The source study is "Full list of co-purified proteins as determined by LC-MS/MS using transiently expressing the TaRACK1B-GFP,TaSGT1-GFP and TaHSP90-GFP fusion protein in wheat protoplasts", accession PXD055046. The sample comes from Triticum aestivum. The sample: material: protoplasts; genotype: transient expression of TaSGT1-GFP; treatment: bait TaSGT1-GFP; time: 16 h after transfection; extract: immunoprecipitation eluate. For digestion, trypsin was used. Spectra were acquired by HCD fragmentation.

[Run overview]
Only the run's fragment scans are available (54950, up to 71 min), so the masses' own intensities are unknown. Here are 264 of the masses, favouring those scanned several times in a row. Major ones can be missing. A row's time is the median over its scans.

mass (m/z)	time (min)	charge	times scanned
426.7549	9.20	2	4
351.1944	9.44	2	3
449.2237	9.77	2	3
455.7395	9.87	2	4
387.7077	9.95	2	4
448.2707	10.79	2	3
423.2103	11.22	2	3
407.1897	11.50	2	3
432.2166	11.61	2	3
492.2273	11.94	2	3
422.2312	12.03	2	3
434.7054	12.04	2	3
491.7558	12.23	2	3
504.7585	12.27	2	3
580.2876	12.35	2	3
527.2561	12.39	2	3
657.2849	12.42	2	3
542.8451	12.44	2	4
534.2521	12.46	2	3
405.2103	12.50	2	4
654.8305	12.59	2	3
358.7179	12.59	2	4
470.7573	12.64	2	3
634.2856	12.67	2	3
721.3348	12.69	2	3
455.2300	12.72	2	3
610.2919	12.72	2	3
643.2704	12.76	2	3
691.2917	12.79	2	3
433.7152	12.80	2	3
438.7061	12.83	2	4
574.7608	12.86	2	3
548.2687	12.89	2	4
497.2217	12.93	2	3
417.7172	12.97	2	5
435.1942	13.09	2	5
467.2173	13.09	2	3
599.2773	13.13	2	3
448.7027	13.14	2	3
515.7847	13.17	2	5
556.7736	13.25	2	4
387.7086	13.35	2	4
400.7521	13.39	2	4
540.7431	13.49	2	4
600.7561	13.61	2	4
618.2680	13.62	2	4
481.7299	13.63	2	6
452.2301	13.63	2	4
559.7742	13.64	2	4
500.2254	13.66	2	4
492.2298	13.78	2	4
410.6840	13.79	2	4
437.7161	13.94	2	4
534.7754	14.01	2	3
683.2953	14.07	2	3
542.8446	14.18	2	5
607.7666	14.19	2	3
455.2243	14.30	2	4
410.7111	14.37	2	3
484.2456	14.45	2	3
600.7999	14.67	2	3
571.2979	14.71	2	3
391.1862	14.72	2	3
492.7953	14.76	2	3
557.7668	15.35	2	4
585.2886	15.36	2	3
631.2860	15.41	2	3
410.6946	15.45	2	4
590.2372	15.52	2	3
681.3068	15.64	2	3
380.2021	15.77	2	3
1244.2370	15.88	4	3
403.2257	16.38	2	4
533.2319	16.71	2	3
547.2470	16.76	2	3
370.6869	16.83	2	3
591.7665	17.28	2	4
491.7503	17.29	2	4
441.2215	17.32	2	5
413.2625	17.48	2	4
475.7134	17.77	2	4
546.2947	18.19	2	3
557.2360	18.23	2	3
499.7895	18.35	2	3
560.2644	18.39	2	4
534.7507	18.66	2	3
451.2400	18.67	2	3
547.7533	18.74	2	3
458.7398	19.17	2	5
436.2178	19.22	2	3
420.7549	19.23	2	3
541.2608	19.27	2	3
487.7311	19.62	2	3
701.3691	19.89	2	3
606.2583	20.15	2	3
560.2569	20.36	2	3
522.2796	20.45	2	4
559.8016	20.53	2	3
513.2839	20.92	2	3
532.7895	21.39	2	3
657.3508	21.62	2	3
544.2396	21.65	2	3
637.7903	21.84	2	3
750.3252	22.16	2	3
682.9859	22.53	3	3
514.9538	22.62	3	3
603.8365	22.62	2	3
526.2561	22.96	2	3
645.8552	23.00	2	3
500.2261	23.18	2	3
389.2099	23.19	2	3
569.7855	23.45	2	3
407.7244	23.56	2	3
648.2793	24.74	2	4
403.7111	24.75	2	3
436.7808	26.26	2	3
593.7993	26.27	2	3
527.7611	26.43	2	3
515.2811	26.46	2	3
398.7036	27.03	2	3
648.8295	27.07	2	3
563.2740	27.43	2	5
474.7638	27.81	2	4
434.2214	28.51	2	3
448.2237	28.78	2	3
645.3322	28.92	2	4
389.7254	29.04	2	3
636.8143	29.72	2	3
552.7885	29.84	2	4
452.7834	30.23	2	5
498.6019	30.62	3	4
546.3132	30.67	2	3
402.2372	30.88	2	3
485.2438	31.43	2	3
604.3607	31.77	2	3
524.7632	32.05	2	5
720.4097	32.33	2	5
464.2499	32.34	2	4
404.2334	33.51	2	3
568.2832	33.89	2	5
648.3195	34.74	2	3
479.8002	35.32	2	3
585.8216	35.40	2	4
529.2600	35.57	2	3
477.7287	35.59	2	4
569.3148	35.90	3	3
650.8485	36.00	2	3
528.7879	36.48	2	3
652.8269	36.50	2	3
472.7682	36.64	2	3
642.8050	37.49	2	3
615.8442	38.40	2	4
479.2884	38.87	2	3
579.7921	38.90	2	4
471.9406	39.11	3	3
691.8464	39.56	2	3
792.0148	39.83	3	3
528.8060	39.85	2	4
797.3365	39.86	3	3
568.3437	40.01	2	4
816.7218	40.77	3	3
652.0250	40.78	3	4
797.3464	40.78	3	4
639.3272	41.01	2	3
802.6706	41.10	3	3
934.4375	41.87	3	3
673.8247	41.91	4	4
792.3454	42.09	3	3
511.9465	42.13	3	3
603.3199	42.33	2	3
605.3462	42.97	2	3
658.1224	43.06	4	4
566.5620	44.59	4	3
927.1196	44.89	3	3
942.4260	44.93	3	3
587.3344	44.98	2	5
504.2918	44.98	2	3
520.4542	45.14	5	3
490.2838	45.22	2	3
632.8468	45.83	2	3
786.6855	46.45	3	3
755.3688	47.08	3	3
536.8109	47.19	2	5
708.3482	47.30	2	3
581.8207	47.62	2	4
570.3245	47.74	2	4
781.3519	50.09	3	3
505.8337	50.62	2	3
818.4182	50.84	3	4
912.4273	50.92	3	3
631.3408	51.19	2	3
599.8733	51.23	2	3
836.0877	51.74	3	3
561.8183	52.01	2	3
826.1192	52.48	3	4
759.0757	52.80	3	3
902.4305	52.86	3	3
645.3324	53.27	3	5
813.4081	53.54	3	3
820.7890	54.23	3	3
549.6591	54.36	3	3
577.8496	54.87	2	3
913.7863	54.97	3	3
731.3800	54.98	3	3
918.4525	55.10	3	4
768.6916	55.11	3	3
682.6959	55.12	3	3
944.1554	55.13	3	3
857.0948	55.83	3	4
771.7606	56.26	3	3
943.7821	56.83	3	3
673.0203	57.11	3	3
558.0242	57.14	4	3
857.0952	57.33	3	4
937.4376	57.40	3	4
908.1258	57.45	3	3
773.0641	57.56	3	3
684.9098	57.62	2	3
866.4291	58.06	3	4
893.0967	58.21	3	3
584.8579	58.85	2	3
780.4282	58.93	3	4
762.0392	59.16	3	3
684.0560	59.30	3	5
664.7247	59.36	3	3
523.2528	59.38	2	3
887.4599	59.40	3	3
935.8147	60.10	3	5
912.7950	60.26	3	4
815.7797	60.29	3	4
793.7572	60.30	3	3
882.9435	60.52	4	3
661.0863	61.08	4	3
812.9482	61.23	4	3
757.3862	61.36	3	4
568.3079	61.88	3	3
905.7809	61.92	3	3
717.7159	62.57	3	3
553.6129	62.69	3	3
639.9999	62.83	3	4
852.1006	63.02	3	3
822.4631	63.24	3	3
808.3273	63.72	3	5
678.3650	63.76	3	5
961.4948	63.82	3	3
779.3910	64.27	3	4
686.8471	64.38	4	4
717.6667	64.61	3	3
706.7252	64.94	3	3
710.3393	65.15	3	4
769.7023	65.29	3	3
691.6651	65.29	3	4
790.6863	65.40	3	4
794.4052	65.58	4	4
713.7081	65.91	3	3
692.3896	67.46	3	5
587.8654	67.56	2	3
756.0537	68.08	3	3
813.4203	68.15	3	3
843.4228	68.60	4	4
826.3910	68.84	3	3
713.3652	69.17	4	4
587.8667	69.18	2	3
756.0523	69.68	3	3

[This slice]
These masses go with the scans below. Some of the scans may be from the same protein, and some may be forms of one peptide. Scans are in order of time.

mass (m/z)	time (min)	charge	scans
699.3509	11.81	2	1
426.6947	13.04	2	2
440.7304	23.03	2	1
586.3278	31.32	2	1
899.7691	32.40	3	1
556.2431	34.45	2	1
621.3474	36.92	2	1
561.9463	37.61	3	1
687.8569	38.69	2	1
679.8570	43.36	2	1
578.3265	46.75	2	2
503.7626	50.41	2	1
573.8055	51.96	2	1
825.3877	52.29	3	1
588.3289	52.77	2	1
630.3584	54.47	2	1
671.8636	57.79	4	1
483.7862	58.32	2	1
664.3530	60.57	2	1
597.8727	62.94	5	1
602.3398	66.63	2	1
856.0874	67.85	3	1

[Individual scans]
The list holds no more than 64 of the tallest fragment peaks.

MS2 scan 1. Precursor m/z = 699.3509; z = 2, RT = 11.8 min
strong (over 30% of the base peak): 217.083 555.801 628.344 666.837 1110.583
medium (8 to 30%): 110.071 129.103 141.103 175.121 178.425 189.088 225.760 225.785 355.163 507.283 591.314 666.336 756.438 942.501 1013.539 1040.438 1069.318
Peptide call: SEAPAGEKPEQVR
Estimated probability: 0.99
From: 40S ribosomal protein S15 (LOC123105436, A0A1D6S1Y9)
Fragment ions: 175.121: y1, 189.088: a2, 217.083: b2, 355.163: internal PEQ, 555.801: y10²⁺, 591.314: y11²⁺, 628.344: y5, 756.438: y6, 942.501: y8, 1013.539: y9, 1110.583: y10

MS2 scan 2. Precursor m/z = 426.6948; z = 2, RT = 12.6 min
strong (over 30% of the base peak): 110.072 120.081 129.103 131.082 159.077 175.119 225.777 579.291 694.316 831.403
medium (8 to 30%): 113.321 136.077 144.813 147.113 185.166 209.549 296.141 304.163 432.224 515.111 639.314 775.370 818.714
Peptide call: SADFQER
Estimated probability: 0.98
From: NAD(P)H-quinone oxidoreductase subunit J, chloroplastic (ndhJ, Q95H60)
Fragment ions: 120.081: F immonium, 131.082: a2, 159.077: b2, 175.119: y1, 304.163: y2, 432.224: y3, 579.291: y4, 694.316: y5

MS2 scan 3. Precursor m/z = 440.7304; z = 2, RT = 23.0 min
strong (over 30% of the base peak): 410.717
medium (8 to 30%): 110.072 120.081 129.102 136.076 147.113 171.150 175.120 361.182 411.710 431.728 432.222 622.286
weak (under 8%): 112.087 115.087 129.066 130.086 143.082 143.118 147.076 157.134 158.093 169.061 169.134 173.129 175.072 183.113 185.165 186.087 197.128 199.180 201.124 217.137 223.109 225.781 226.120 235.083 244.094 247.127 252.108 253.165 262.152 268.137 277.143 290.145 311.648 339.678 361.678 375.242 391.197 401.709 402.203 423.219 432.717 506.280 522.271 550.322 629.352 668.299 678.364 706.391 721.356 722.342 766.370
Peptide call: SSSLMISR
Estimated probability: 0.80
From: NAD(+) kinase (CFC21_060922, A0A9R1GU34), if the peptide is right
Fragment ions: 112.087: R-NH3 immonium, 147.076: a2, 158.093: y1-NH3, 175.072: b2, 175.120: y1, 244.094: b3-H2O, 262.152: y2, 375.242: y3, 431.728: p-H2O²⁺, 432.222: p-NH3²⁺, 506.280: y4, 706.391: y6

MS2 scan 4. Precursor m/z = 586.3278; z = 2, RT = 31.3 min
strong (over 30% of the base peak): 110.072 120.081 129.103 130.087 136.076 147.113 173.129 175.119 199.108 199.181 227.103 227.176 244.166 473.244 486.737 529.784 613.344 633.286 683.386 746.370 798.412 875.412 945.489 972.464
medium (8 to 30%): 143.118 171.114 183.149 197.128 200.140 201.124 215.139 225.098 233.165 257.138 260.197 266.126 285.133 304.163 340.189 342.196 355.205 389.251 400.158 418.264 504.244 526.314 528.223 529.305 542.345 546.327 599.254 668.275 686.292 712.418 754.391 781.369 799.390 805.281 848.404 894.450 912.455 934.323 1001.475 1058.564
Peptide call: LLFDHQASLK
Estimated probability: 0.99
From: Uncharacterized protein (CFC21_059872, A0A9R1KEZ4)
Fragment ions: 110.072: H immonium, 120.081: F immonium, 129.103: y1-H2O, 130.087: y1-NH3, 147.113: y1, 199.181: a2, 227.176: b2, 260.197: y2, 266.126: internal HQ, 342.196: y6²⁺, 418.264: y4, 473.244: y8²⁺, 528.223: internal FDHQ, 529.305: y5-NH3, 529.784: y9²⁺, 546.327: y5, 683.386: y6, 754.391: b6, 798.412: y7, 894.450: b8-H2O, 912.455: b8, 945.489: y8, 1058.564: y9
Probably mixed in: SLPELEAEER, 2+, precursor 586.79. Ions: 175.119: y1, 201.124: b2, 304.163: y2, 504.244: y4, 633.286: y5, 746.370: y6, 875.412: y7, 972.464: y8

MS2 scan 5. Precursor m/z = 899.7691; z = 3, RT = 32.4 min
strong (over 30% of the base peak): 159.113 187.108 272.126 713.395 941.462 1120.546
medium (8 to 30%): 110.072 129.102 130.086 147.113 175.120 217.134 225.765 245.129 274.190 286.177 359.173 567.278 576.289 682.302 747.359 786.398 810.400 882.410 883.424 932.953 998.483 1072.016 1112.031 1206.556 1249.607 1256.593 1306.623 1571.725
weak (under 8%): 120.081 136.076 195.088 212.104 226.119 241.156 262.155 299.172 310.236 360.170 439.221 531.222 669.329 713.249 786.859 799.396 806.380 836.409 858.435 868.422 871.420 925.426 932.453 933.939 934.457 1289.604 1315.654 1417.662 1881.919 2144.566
Peptide call: SVVGDPFNPNVHQGPQVDKDQYEK
Estimated probability: 0.99
From: Aldehyde dehydrogenase 1 (LOC123071905, D8L9J1)
Fragment ions: 110.072: H immonium, 120.081: F immonium, 129.102: y1-H2O, 130.086: y1-NH3, 136.076: Y immonium, 147.113: y1, 159.113: a2, 187.108: b2, 212.104: internal NP, 217.134: internal PF-CO, 226.119: internal PQ, 245.129: internal PF, 272.126: internal VGD, 286.177: b3, 359.173: internal PFN, 439.221: y3, 567.278: y4, 576.289: internal PNVHQ, 682.302: y5, 810.400: y6, 925.426: y7, 932.453: y16-H2O²⁺, 932.953: y16-NH3²⁺, 941.462: y16²⁺, 998.483: y17²⁺, 1072.016: y18²⁺, 1112.031: y19-NH3²⁺, 1120.546: y19²⁺, 1206.556: y21²⁺, 1249.607: y10, 1289.604: y11-NH3, 1306.623: y11, 1417.662: y12-NH3, 1571.725: y13, 1881.919: y16

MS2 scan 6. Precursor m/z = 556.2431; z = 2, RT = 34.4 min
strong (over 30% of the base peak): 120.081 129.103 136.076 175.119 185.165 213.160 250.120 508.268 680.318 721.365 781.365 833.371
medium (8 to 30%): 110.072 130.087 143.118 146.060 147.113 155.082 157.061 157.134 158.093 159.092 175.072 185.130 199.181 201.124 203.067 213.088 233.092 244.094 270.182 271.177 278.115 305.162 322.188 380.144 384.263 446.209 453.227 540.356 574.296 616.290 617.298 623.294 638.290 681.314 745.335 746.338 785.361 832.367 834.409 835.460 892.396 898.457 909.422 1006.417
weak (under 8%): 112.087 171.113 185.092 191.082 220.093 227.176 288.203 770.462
Peptide call: SDQTGDWFR
Estimated probability: 0.99
From: NAD(+) kinase (CFC21_060922, A0A9R1GU34)
Fragment ions: 112.087: R-NH3 immonium, 120.081: F immonium, 158.093: y1-NH3, 159.092: W immonium, 175.072: a2, 175.119: y1, 203.067: b2, 305.162: y2-NH3, 322.188: y2, 446.209: y7-H2O²⁺, 508.268: y3, 623.294: y4, 680.318: y5, 781.365: y6, 892.396: y7-NH3, 909.422: y7
Probably mixed in: NYSEYMFR, 2+, precursor 555.24. Ions: 278.115: b2, 453.227: y3, 616.290: y4, 745.335: y5, 832.367: y6

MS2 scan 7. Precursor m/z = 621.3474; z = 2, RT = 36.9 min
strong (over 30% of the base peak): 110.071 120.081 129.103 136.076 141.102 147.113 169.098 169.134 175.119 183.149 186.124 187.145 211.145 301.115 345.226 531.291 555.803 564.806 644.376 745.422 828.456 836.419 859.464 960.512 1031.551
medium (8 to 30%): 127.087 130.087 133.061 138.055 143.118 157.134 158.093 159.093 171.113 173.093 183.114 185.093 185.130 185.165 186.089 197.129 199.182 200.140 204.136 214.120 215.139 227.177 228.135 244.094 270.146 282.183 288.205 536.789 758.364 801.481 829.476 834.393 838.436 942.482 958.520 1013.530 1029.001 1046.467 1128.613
Peptide call: LPATNTIADGLR
Estimated probability: 0.99
From: Serine racemase (CAMPLR22A2D_LOCUS4098, A0A9R1JI59)
Fragment ions: 158.093: y1-NH3, 175.119: y1, 183.149: a2, 211.145: b2, 244.094: internal ADG, 270.146: internal PAT, 282.183: b3, 288.205: y2, 345.226: y3, 531.291: y5, 555.803: y11-H2O²⁺, 564.806: y11²⁺, 644.376: y6, 745.422: y7, 859.464: y8, 960.512: y9, 1013.530: y10-H2O, 1031.551: y10, 1128.613: y11

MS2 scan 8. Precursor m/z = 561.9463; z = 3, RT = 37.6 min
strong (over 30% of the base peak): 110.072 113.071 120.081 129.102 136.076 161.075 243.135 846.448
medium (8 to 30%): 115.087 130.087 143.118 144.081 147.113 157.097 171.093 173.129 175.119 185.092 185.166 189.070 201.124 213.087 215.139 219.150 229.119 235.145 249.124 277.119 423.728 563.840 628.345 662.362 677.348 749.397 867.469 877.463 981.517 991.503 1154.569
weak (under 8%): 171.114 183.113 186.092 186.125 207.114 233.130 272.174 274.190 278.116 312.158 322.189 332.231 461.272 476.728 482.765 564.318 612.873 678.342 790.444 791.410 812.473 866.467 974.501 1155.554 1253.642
Peptide call: GMLEVYNSLSEEGKK
Estimated probability: 0.99
From: Ketol-acid reductoisomerase, chloroplastic (A0A3B6A1F1)
Fragment ions: 129.102: y1-H2O, 130.087: y1-NH3, 136.076: Y immonium, 147.113: y1, 161.075: a2, 189.070: b2, 332.231: y3, 461.272: y4, 677.348: y6, 877.463: y8, 991.503: y9, 1154.569: y10, 1253.642: y11

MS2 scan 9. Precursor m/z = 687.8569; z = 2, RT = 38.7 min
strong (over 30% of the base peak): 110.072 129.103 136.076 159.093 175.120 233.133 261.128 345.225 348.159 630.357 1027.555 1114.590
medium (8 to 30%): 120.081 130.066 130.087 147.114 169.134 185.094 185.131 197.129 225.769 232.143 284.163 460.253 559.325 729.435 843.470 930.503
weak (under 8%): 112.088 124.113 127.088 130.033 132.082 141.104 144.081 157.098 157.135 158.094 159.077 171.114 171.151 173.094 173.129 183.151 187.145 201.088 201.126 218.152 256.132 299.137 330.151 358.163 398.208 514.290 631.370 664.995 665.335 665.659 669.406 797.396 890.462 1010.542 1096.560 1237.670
Peptide call: M(+15.99)ISPSNVAVDIGR
Estimated probability: 0.99
From: Geranylgeranyl diphosphate reductase, chloroplastic (LOC123138239, A0A1D6ANS4)
Fragment ions: 112.088: R-NH3 immonium, 157.098: internal SP-CO, 158.094: y1-NH3, 171.114: internal VA, 173.129: internal IS-CO, 175.120: y1, 185.094: internal SP, 197.129: b2-CH4SO, 201.126: internal IS, 232.143: y2, 233.133: a2, 261.128: b2, 284.163: b3-CH4SO, 299.137: internal PSN, 330.151: b3-H2O, 345.225: y3, 348.159: b3, 460.253: y4, 559.325: y5, 630.357: y6, 729.435: y7, 843.470: y8, 930.503: y9, 1027.555: y10, 1114.590: y11

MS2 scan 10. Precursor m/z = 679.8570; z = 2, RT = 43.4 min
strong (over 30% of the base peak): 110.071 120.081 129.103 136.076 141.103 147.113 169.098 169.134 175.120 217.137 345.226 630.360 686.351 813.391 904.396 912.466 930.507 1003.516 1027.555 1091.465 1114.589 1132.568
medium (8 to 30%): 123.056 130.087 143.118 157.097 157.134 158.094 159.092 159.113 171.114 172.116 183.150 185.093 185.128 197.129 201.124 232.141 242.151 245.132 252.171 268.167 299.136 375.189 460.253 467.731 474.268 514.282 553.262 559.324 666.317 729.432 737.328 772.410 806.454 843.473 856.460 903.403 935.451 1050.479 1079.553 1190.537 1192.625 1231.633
Compared with scan 9, the neutral mass is about 16.00 Da lighter. Shared peaks include that scan's y4, y5, y6, y7, y8, y9, y10 and y11. Moved by the same mass: that scan's b2 to 245.132.
Peptide call: MISPSNVAVDIGR
Estimated probability: 0.99
From: Geranylgeranyl diphosphate reductase, chloroplastic (LOC123138239, A0A1D6ANS4)
Fragment ions: 158.094: y1-NH3, 175.120: y1, 217.137: a2, 232.141: y2, 245.132: b2, 299.136: internal PSN, 345.226: y3, 460.253: y4, 514.282: y10²⁺, 559.324: y5, 630.360: y6, 729.432: y7, 843.473: y8, 930.507: y9, 1027.555: y10, 1114.589: y11
Probably mixed in: KVEFGLPDLEGR, 2+, precursor 680.37. Ions: 474.268: y4, 686.351: y6, 856.460: y8, 1132.568: y10, 1231.633: y11

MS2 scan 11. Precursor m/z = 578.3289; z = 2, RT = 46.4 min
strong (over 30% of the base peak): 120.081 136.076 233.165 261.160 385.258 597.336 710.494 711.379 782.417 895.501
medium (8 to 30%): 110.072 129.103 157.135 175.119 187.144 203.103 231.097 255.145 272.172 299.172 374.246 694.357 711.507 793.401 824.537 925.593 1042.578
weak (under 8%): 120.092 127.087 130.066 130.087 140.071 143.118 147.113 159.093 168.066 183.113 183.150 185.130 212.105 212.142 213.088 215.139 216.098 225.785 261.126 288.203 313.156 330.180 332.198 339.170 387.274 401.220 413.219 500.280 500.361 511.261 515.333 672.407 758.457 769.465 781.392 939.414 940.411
Peptide call: LFLANPDLPR
Estimated probability: 0.99
Fragment ions: 120.081: F immonium, 157.135: internal LA-CO, 175.119: y1, 185.130: internal LA, 212.105: internal NP, 213.088: internal PD, 233.165: a2, 255.145: y2-NH3, 261.160: b2, 272.172: y2, 299.172: y5²⁺, 332.198: internal FLA, 374.246: b3, 385.258: y3, 500.280: y4, 597.336: y5, 694.357: y6-NH3, 711.379: y6, 782.417: y7, 895.501: y8, 1042.578: y9

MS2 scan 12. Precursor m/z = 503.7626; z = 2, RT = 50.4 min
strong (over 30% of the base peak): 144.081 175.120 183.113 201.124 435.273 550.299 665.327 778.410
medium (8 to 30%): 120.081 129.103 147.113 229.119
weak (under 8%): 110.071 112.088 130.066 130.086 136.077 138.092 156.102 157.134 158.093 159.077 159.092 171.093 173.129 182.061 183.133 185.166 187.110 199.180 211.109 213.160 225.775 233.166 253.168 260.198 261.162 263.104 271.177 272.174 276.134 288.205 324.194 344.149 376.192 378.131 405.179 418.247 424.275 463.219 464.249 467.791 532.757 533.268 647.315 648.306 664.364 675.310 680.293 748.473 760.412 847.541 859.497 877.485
Peptide call: EVLDDFLR
Estimated probability: 0.99
From: Geranylgeranyl diphosphate reductase, chloroplastic (LOC123138239, A0A1D6ANS4)
Fragment ions: 112.088: R-NH3 immonium, 120.081: F immonium, 158.093: y1-NH3, 175.120: y1, 185.166: internal VL-CO, 201.124: a2, 211.109: b2-H2O, 213.160: internal VL, 229.119: b2, 233.166: internal FL-CO, 261.162: internal FL, 263.104: internal DF, 271.177: y2-NH3, 288.205: y2, 324.194: b3-H2O, 344.149: internal LDD, 378.131: internal DDF, 418.247: y3-NH3, 435.273: y3, 533.268: y4-NH3, 550.299: y4, 647.315: y5-H2O, 648.306: y5-NH3, 665.327: y5, 778.410: y6, 877.485: y7

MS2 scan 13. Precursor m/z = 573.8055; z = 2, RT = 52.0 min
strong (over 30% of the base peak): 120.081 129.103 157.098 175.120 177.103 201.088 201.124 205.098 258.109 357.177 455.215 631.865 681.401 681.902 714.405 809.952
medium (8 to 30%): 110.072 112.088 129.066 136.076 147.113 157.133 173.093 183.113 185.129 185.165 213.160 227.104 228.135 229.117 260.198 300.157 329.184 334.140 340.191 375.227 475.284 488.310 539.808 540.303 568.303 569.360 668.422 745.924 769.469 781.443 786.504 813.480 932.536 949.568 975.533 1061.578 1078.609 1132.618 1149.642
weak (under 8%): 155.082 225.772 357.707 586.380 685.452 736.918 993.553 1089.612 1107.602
Peptide call: GFEVPELDIK
Estimated probability: 0.99
From: Aldehyde dehydrogenase 1 (LOC123071905, D8L9J1)
Fragment ions: 120.081: F immonium, 129.103: y1-H2O, 147.113: y1, 177.103: a2, 205.098: b2, 260.198: y2, 334.140: b3, 357.707: y6²⁺, 375.227: y3, 455.215: internal EVPE, 488.310: y4, 568.303: internal PELDI, 714.405: y6, 813.480: y7
Probably mixed in: VGAEVIAEYTVAALRR, 3+, precursor 573.32. Ions: 157.098: b2, 175.120: y1, 228.135: b3, 357.177: b4, 586.380: y5, 685.452: y6, 949.568: y8, 1078.609: y9, 1149.642: y10

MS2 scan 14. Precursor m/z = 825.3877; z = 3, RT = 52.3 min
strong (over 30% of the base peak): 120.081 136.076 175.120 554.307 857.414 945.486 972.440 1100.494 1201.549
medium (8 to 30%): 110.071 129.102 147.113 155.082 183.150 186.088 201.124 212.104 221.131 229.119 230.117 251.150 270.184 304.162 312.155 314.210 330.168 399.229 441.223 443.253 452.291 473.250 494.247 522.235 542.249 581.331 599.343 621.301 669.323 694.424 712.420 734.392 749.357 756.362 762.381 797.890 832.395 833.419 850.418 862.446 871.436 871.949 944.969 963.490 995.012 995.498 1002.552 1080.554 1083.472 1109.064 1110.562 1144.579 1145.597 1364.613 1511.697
Peptide call: IPGYGFVQTFYTQDTSDLHER
Estimated probability: 0.99
From: NAD(+) kinase (CFC21_060922, A0A9R1GU34)
Fragment ions: 110.071: H immonium, 120.081: F immonium, 136.076: Y immonium, 155.082: internal PG, 175.120: y1, 183.150: a2, 201.124: internal DL-CO, 229.119: internal DL, 251.150: internal LH, 304.162: y2, 441.223: y3, 522.235: internal PGYGF, 542.249: y9-NH3²⁺, 554.307: y4, 621.301: internal PGYGFV, 669.323: y5, 734.392: b7, 756.362: y6, 857.414: y7, 862.446: b8, 945.486: b9-H2O, 963.490: b9, 972.440: y8, 1083.472: y9-NH3, 1100.494: y9, 1110.562: b10, 1201.549: y10, 1364.613: y11, 1511.697: y12

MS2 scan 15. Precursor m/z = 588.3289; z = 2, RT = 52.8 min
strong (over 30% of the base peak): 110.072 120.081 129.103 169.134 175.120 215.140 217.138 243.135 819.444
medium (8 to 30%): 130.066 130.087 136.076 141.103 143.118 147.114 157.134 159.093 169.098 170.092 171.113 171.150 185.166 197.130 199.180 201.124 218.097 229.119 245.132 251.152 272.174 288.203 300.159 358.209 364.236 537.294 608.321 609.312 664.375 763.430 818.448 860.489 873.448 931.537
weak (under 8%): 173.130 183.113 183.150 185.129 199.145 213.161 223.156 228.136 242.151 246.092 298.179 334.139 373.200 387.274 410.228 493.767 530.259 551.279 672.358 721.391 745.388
Peptide call: IMAPVFADLAK
Estimated probability: 0.99
From: Phloem sap 13 kDa protein 1 (LOC123182554, A0A3B5ZYU5)
Fragment ions: 120.081: F immonium, 129.103: y1-H2O, 130.087: y1-NH3, 147.114: y1, 201.124: y2-NH3, 217.138: a2, 245.132: b2, 300.159: internal ADL, 334.139: internal FAD, 530.259: internal PVFAD, 664.375: y6, 763.430: y7, 860.489: y8, 931.537: y9

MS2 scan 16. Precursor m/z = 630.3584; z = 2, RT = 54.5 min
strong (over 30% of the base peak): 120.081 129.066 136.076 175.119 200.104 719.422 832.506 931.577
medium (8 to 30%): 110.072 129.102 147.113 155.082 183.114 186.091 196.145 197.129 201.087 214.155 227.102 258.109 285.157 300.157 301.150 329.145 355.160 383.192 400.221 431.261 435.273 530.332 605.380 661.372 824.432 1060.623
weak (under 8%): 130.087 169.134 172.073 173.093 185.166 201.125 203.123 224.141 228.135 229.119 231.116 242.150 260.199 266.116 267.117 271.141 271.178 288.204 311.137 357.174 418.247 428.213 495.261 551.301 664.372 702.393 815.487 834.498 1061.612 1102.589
Peptide call: AGAEVLNGLFLR
Estimated probability: 0.99
From: Geranylgeranyl diphosphate reductase, chloroplastic (LOC123138239, A0A1D6ANS4)
Fragment ions: 120.081: F immonium, 129.066: b2, 172.073: internal NG, 173.093: internal AE-CO, 175.119: y1, 200.104: b3, 201.087: internal AE, 201.125: internal EV-CO, 228.135: internal LN, 229.119: internal EV, 258.109: internal GAE, 271.178: y2-NH3, 285.157: internal LNG, 288.204: y2, 300.157: internal AEV, 301.150: a4, 311.137: b4-H2O, 329.145: b4, 400.221: a5, 418.247: y3-NH3, 428.213: b5, 435.273: y3, 605.380: y5, 702.393: y6-NH3, 719.422: y6, 815.487: y7-NH3, 832.506: y7, 931.577: y8, 1060.623: y9

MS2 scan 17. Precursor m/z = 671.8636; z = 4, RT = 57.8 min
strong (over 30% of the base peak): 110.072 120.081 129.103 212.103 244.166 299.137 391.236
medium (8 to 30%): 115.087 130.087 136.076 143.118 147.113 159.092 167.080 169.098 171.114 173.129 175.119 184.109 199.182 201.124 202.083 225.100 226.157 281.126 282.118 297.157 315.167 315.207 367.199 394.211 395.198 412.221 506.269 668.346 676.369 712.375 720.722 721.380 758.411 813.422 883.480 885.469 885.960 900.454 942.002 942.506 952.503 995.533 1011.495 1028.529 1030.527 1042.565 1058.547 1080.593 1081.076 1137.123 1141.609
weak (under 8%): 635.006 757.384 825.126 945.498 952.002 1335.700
Peptide call: PNSILGLSHGFLLGHLQSHGLDFPK
Estimated probability: 0.99
From: Ketol-acid reductoisomerase, chloroplastic (A0A3B6A1F1)
Fragment ions: 110.072: H immonium, 120.081: F immonium, 129.103: y1-H2O, 130.087: y1-NH3, 143.118: internal LG-CO, 147.113: y1, 171.114: internal LG, 173.129: internal SI-CO, 184.109: a2, 201.124: internal SI, 202.083: internal NS, 212.103: b2, 225.100: internal SH, 226.157: y2-H2O, 244.166: y2, 281.126: b3-H2O, 297.157: internal NSI-H2O, 299.137: b3, 315.167: internal NSI, 391.236: y3, 394.211: b4-H2O, 395.198: b4-NH3, 412.221: b4, 506.269: y4, 635.006: y17³⁺, 668.346: y12²⁺, 676.369: y6, 720.722: y20³⁺, 758.411: y21³⁺, 813.422: y7, 825.126: y23³⁺, 883.480: y16²⁺, 900.454: y8, 952.002: y17²⁺, 952.503: y17²⁺ isotope, 995.533: y18²⁺, 1011.495: y9-NH3, 1028.529: y9, 1080.593: y20²⁺, 1081.076: b21-H2O²⁺, 1137.123: y21²⁺, 1141.609: y10, 1335.700: y12

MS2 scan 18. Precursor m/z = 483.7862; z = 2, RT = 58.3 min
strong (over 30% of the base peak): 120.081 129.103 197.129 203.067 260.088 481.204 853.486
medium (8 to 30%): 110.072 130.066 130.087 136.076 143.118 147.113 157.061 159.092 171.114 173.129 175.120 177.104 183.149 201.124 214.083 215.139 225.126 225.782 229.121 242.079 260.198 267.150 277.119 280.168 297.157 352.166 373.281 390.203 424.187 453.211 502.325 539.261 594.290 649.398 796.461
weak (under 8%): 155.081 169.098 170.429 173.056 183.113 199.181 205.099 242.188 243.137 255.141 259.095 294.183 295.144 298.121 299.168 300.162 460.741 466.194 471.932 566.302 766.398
Peptide call: IGFFEILK
Estimated probability: 0.99
From: 16S rRNA (cytosine(967)-C(5))-methyltransferase (CFC21_078069, A0A9R1HVW1)
Fragment ions: 120.081: F immonium, 129.103: y1-H2O, 130.087: y1-NH3, 143.118: a2, 147.113: y1, 171.114: b2, 242.188: y2-H2O, 260.198: y2, 352.166: internal GFF, 373.281: y3, 390.203: internal FEI, 424.187: internal FFE, 502.325: y4, 566.302: a5, 594.290: b5, 649.398: y5, 796.461: y6, 853.486: y7

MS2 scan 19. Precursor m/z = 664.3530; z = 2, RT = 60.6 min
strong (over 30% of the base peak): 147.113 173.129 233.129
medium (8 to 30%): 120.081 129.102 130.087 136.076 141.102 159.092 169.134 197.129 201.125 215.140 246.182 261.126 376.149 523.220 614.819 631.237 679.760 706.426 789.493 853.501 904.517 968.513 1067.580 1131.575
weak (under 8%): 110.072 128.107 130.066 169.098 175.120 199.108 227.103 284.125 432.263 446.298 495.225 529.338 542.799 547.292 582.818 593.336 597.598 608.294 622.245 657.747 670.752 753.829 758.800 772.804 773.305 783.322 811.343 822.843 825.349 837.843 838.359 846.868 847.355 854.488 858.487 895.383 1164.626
Peptide call: VPYDFLM(+15.99)SLVK
Estimated probability: 0.99
From: Water stress and hypersensitive response domain-containing protein (LOC123077841, A0A3B6GU21)
Fragment ions: 120.081: F immonium, 129.102: y1-H2O, 130.087: y1-NH3, 136.076: Y immonium, 147.113: y1, 169.134: a2, 197.129: b2, 246.182: y2, 376.149: internal PYD, 446.298: y4, 495.225: internal FLM(+15.99)S, 523.220: internal PYDF, 529.338: y5-CH4SO, 582.818: y10-CH4SO²⁺, 593.336: y5, 614.819: y10²⁺, 789.493: y7-CH4SO, 904.517: y8-CH4SO, 968.513: y8, 1067.580: y9-CH4SO, 1131.575: y9, 1164.626: y10-CH4SO

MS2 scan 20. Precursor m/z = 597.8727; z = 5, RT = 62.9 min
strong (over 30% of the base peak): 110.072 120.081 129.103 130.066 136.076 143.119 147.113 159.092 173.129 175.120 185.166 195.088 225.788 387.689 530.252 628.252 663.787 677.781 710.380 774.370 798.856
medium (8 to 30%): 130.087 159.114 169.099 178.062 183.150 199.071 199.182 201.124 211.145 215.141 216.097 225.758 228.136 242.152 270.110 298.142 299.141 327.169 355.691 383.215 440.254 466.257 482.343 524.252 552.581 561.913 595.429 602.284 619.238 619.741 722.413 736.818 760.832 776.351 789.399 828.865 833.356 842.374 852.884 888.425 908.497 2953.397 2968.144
Peptide call: GHSYSEIINESVIESVDSLNPFM(+15.99)HAR with a calcium ion in place of two protons (+37.947 Da); the site is not settled
Estimated probability: 0.40
From: Ketol-acid reductoisomerase, chloroplastic (A0A3B6A1F1), if the peptide is right
Fragment ions: 110.072: H immonium, 120.081: F immonium, 136.076: Y immonium, 173.129: internal SL-CO, 175.120: y1, 195.088: b2, 201.124: internal SL, 228.136: internal IN, 355.691: y6-CH4SO²⁺, 383.215: y3, 387.689: y6²⁺, 466.257: y4-CH4SO, 530.252: y4, 602.284: y10²⁺, 619.238: b11-H2O²⁺, 619.741: b11-NH3²⁺, 628.252: b11²⁺, 677.781: b12²⁺, 710.380: y6-CH4SO, 774.370: y6, 798.856: b14²⁺, 833.356: b15-H2O²⁺, 842.374: b15²⁺, 888.425: y7

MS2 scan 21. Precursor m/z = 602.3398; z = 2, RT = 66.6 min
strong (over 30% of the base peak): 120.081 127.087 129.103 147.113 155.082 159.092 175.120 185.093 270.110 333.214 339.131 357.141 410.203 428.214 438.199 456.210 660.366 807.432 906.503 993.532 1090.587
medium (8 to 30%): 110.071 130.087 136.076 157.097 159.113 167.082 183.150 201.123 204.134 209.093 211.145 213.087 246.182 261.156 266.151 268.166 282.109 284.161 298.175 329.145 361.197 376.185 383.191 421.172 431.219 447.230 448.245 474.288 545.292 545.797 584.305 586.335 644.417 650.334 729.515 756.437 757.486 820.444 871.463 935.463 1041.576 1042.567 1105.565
Peptide call: IPSVFWIWR
Estimated probability: 0.99
From: NAD(P)H-quinone oxidoreductase subunit J, chloroplastic (ndhJ, Q95H60)
Fragment ions: 120.081: F immonium, 159.092: W immonium, 175.120: y1, 183.150: a2, 211.145: b2, 266.151: internal PSV-H2O, 284.161: internal PSV, 298.175: b3, 361.197: y2, 474.288: y3, 545.797: y8²⁺, 660.366: y4, 807.432: y5, 906.503: y6, 993.532: y7, 1090.587: y8

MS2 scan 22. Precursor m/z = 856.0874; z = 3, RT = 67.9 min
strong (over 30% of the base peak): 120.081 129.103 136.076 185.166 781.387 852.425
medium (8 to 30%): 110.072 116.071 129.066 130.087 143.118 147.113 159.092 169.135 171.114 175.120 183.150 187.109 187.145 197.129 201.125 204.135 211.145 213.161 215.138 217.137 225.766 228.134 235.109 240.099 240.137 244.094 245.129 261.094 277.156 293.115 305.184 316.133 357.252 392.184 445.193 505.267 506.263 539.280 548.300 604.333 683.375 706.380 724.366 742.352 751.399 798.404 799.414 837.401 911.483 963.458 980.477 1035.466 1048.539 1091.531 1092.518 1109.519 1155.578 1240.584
Peptide call: VLYEVFPMSFLMEQAGGQSFTGK
Estimated probability: 0.99
Fragment ions: 120.081: F immonium, 129.066: internal AG, 129.103: y1-H2O, 130.087: y1-NH3, 136.076: Y immonium, 147.113: y1, 185.166: a2, 187.109: y2-NH3, 204.135: y2, 213.161: b2, 235.109: internal SF, 245.129: internal FP, 261.094: internal ME, 277.156: internal LY, 293.115: internal YE, 305.184: y3, 316.133: internal PMS, 392.184: internal YEV, 505.267: b4, 539.280: y5, 604.333: b5, 724.366: y7, 742.352: y14-NH3²⁺, 751.399: b6, 781.387: y8, 852.425: y9, 963.458: y10-NH3, 980.477: y10, 1091.531: y11-H2O, 1109.519: y11, 1240.584: y12

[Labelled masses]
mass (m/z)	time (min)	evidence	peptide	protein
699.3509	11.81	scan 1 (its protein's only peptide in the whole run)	SEAPAGEKPEQVR	40S ribosomal protein S15 (A0A1D6S1Y9) (rests on one peptide)
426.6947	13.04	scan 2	SADFQER	ndhJ
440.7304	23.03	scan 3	SSSLMISR (uncertain)	NAD(+) kinase (A0A9R1GU34), if the peptide is right
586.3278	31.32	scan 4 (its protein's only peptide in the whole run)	LLFDHQASLK	Uncharacterized protein (A0A9R1KEZ4) (rests on one peptide)
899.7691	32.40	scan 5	SVVGDPFNPNVHQGPQVDKDQYEK	Aldehyde dehydrogenase 1 (D8L9J1)
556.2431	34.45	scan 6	SDQTGDWFR	NAD(+) kinase (A0A9R1GU34)
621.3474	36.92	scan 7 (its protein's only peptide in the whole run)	LPATNTIADGLR	Serine racemase (A0A9R1JI59) (rests on one peptide)
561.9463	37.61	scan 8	GMLEVYNSLSEEGKK	Ketol-acid reductoisomerase, chloroplastic (A0A3B6A1F1)
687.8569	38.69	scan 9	M(+15.99)ISPSNVAVDIGR	Geranylgeranyl diphosphate reductase, chloroplastic (A0A1D6ANS4)
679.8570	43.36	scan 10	MISPSNVAVDIGR	Geranylgeranyl diphosphate reductase, chloroplastic (A0A1D6ANS4)
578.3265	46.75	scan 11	LFLANPDLPR	-
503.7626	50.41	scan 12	EVLDDFLR	Geranylgeranyl diphosphate reductase, chloroplastic (A0A1D6ANS4)
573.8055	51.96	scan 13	GFEVPELDIK	Aldehyde dehydrogenase 1 (D8L9J1)
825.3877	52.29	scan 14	IPGYGFVQTFYTQDTSDLHER	NAD(+) kinase (A0A9R1GU34)
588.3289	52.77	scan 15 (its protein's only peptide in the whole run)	IMAPVFADLAK	Phloem sap 13 kDa protein 1 (A0A3B5ZYU5) (rests on one peptide)
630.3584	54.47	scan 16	AGAEVLNGLFLR	Geranylgeranyl diphosphate reductase, chloroplastic (A0A1D6ANS4)
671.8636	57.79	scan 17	PNSILGLSHGFLLGHLQSHGLDFPK	Ketol-acid reductoisomerase, chloroplastic (A0A3B6A1F1)
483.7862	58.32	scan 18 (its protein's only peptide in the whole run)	IGFFEILK	16S rRNA (cytosine(967)-C(5))-methyltransferase (A0A9R1HVW1) (rests on one peptide)
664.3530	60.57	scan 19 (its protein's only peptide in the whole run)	VPYDFLM(+15.99)SLVK	Water stress and hypersensitive response domain-containing protein (A0A3B6GU21) (rests on one peptide)
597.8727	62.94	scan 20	GHSYSEIINESVIESVDSLNPFM(+15.99)HAR with a calcium ion in place of two protons (+37.947 Da); the site is not settled (only a guess)	Ketol-acid reductoisomerase, chloroplastic (A0A3B6A1F1), if the peptide is right
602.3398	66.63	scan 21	IPSVFWIWR	ndhJ
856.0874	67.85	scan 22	VLYEVFPMSFLMEQAGGQSFTGK	-

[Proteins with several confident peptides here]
- Scans 2 and 21: 2 peptides of NAD(P)H-quinone oxidoreductase subunit J, chloroplastic (ndhJ, Q95H60). These scans cover residues 98-113 of its 159 residues.
- Scans 5 and 13: 2 peptides of Aldehyde dehydrogenase 1 (LOC123071905, D8L9J1). These scans cover residues 9-18 and 328-351 of its 500 residues.
- Scans 6 and 14: 2 peptides of NAD(+) kinase (CFC21_060922, A0A9R1GU34). These scans cover residues 712-732 and 949-957 of its 974 residues. Scan 3 may belong here too.
- Scans 8 and 17: 2 peptides of Ketol-acid reductoisomerase, chloroplastic (A0A3B6A1F1). These scans cover residues 247-271 and 397-411 of its 625 residues. Scan 20 may belong here too.
- Scans 9, 10, 12 and 16: 3 peptides of Geranylgeranyl diphosphate reductase, chloroplastic (LOC123138239, A0A1D6ANS4). These scans cover residues 116-128, 142-149 and 155-166 of its 462 residues.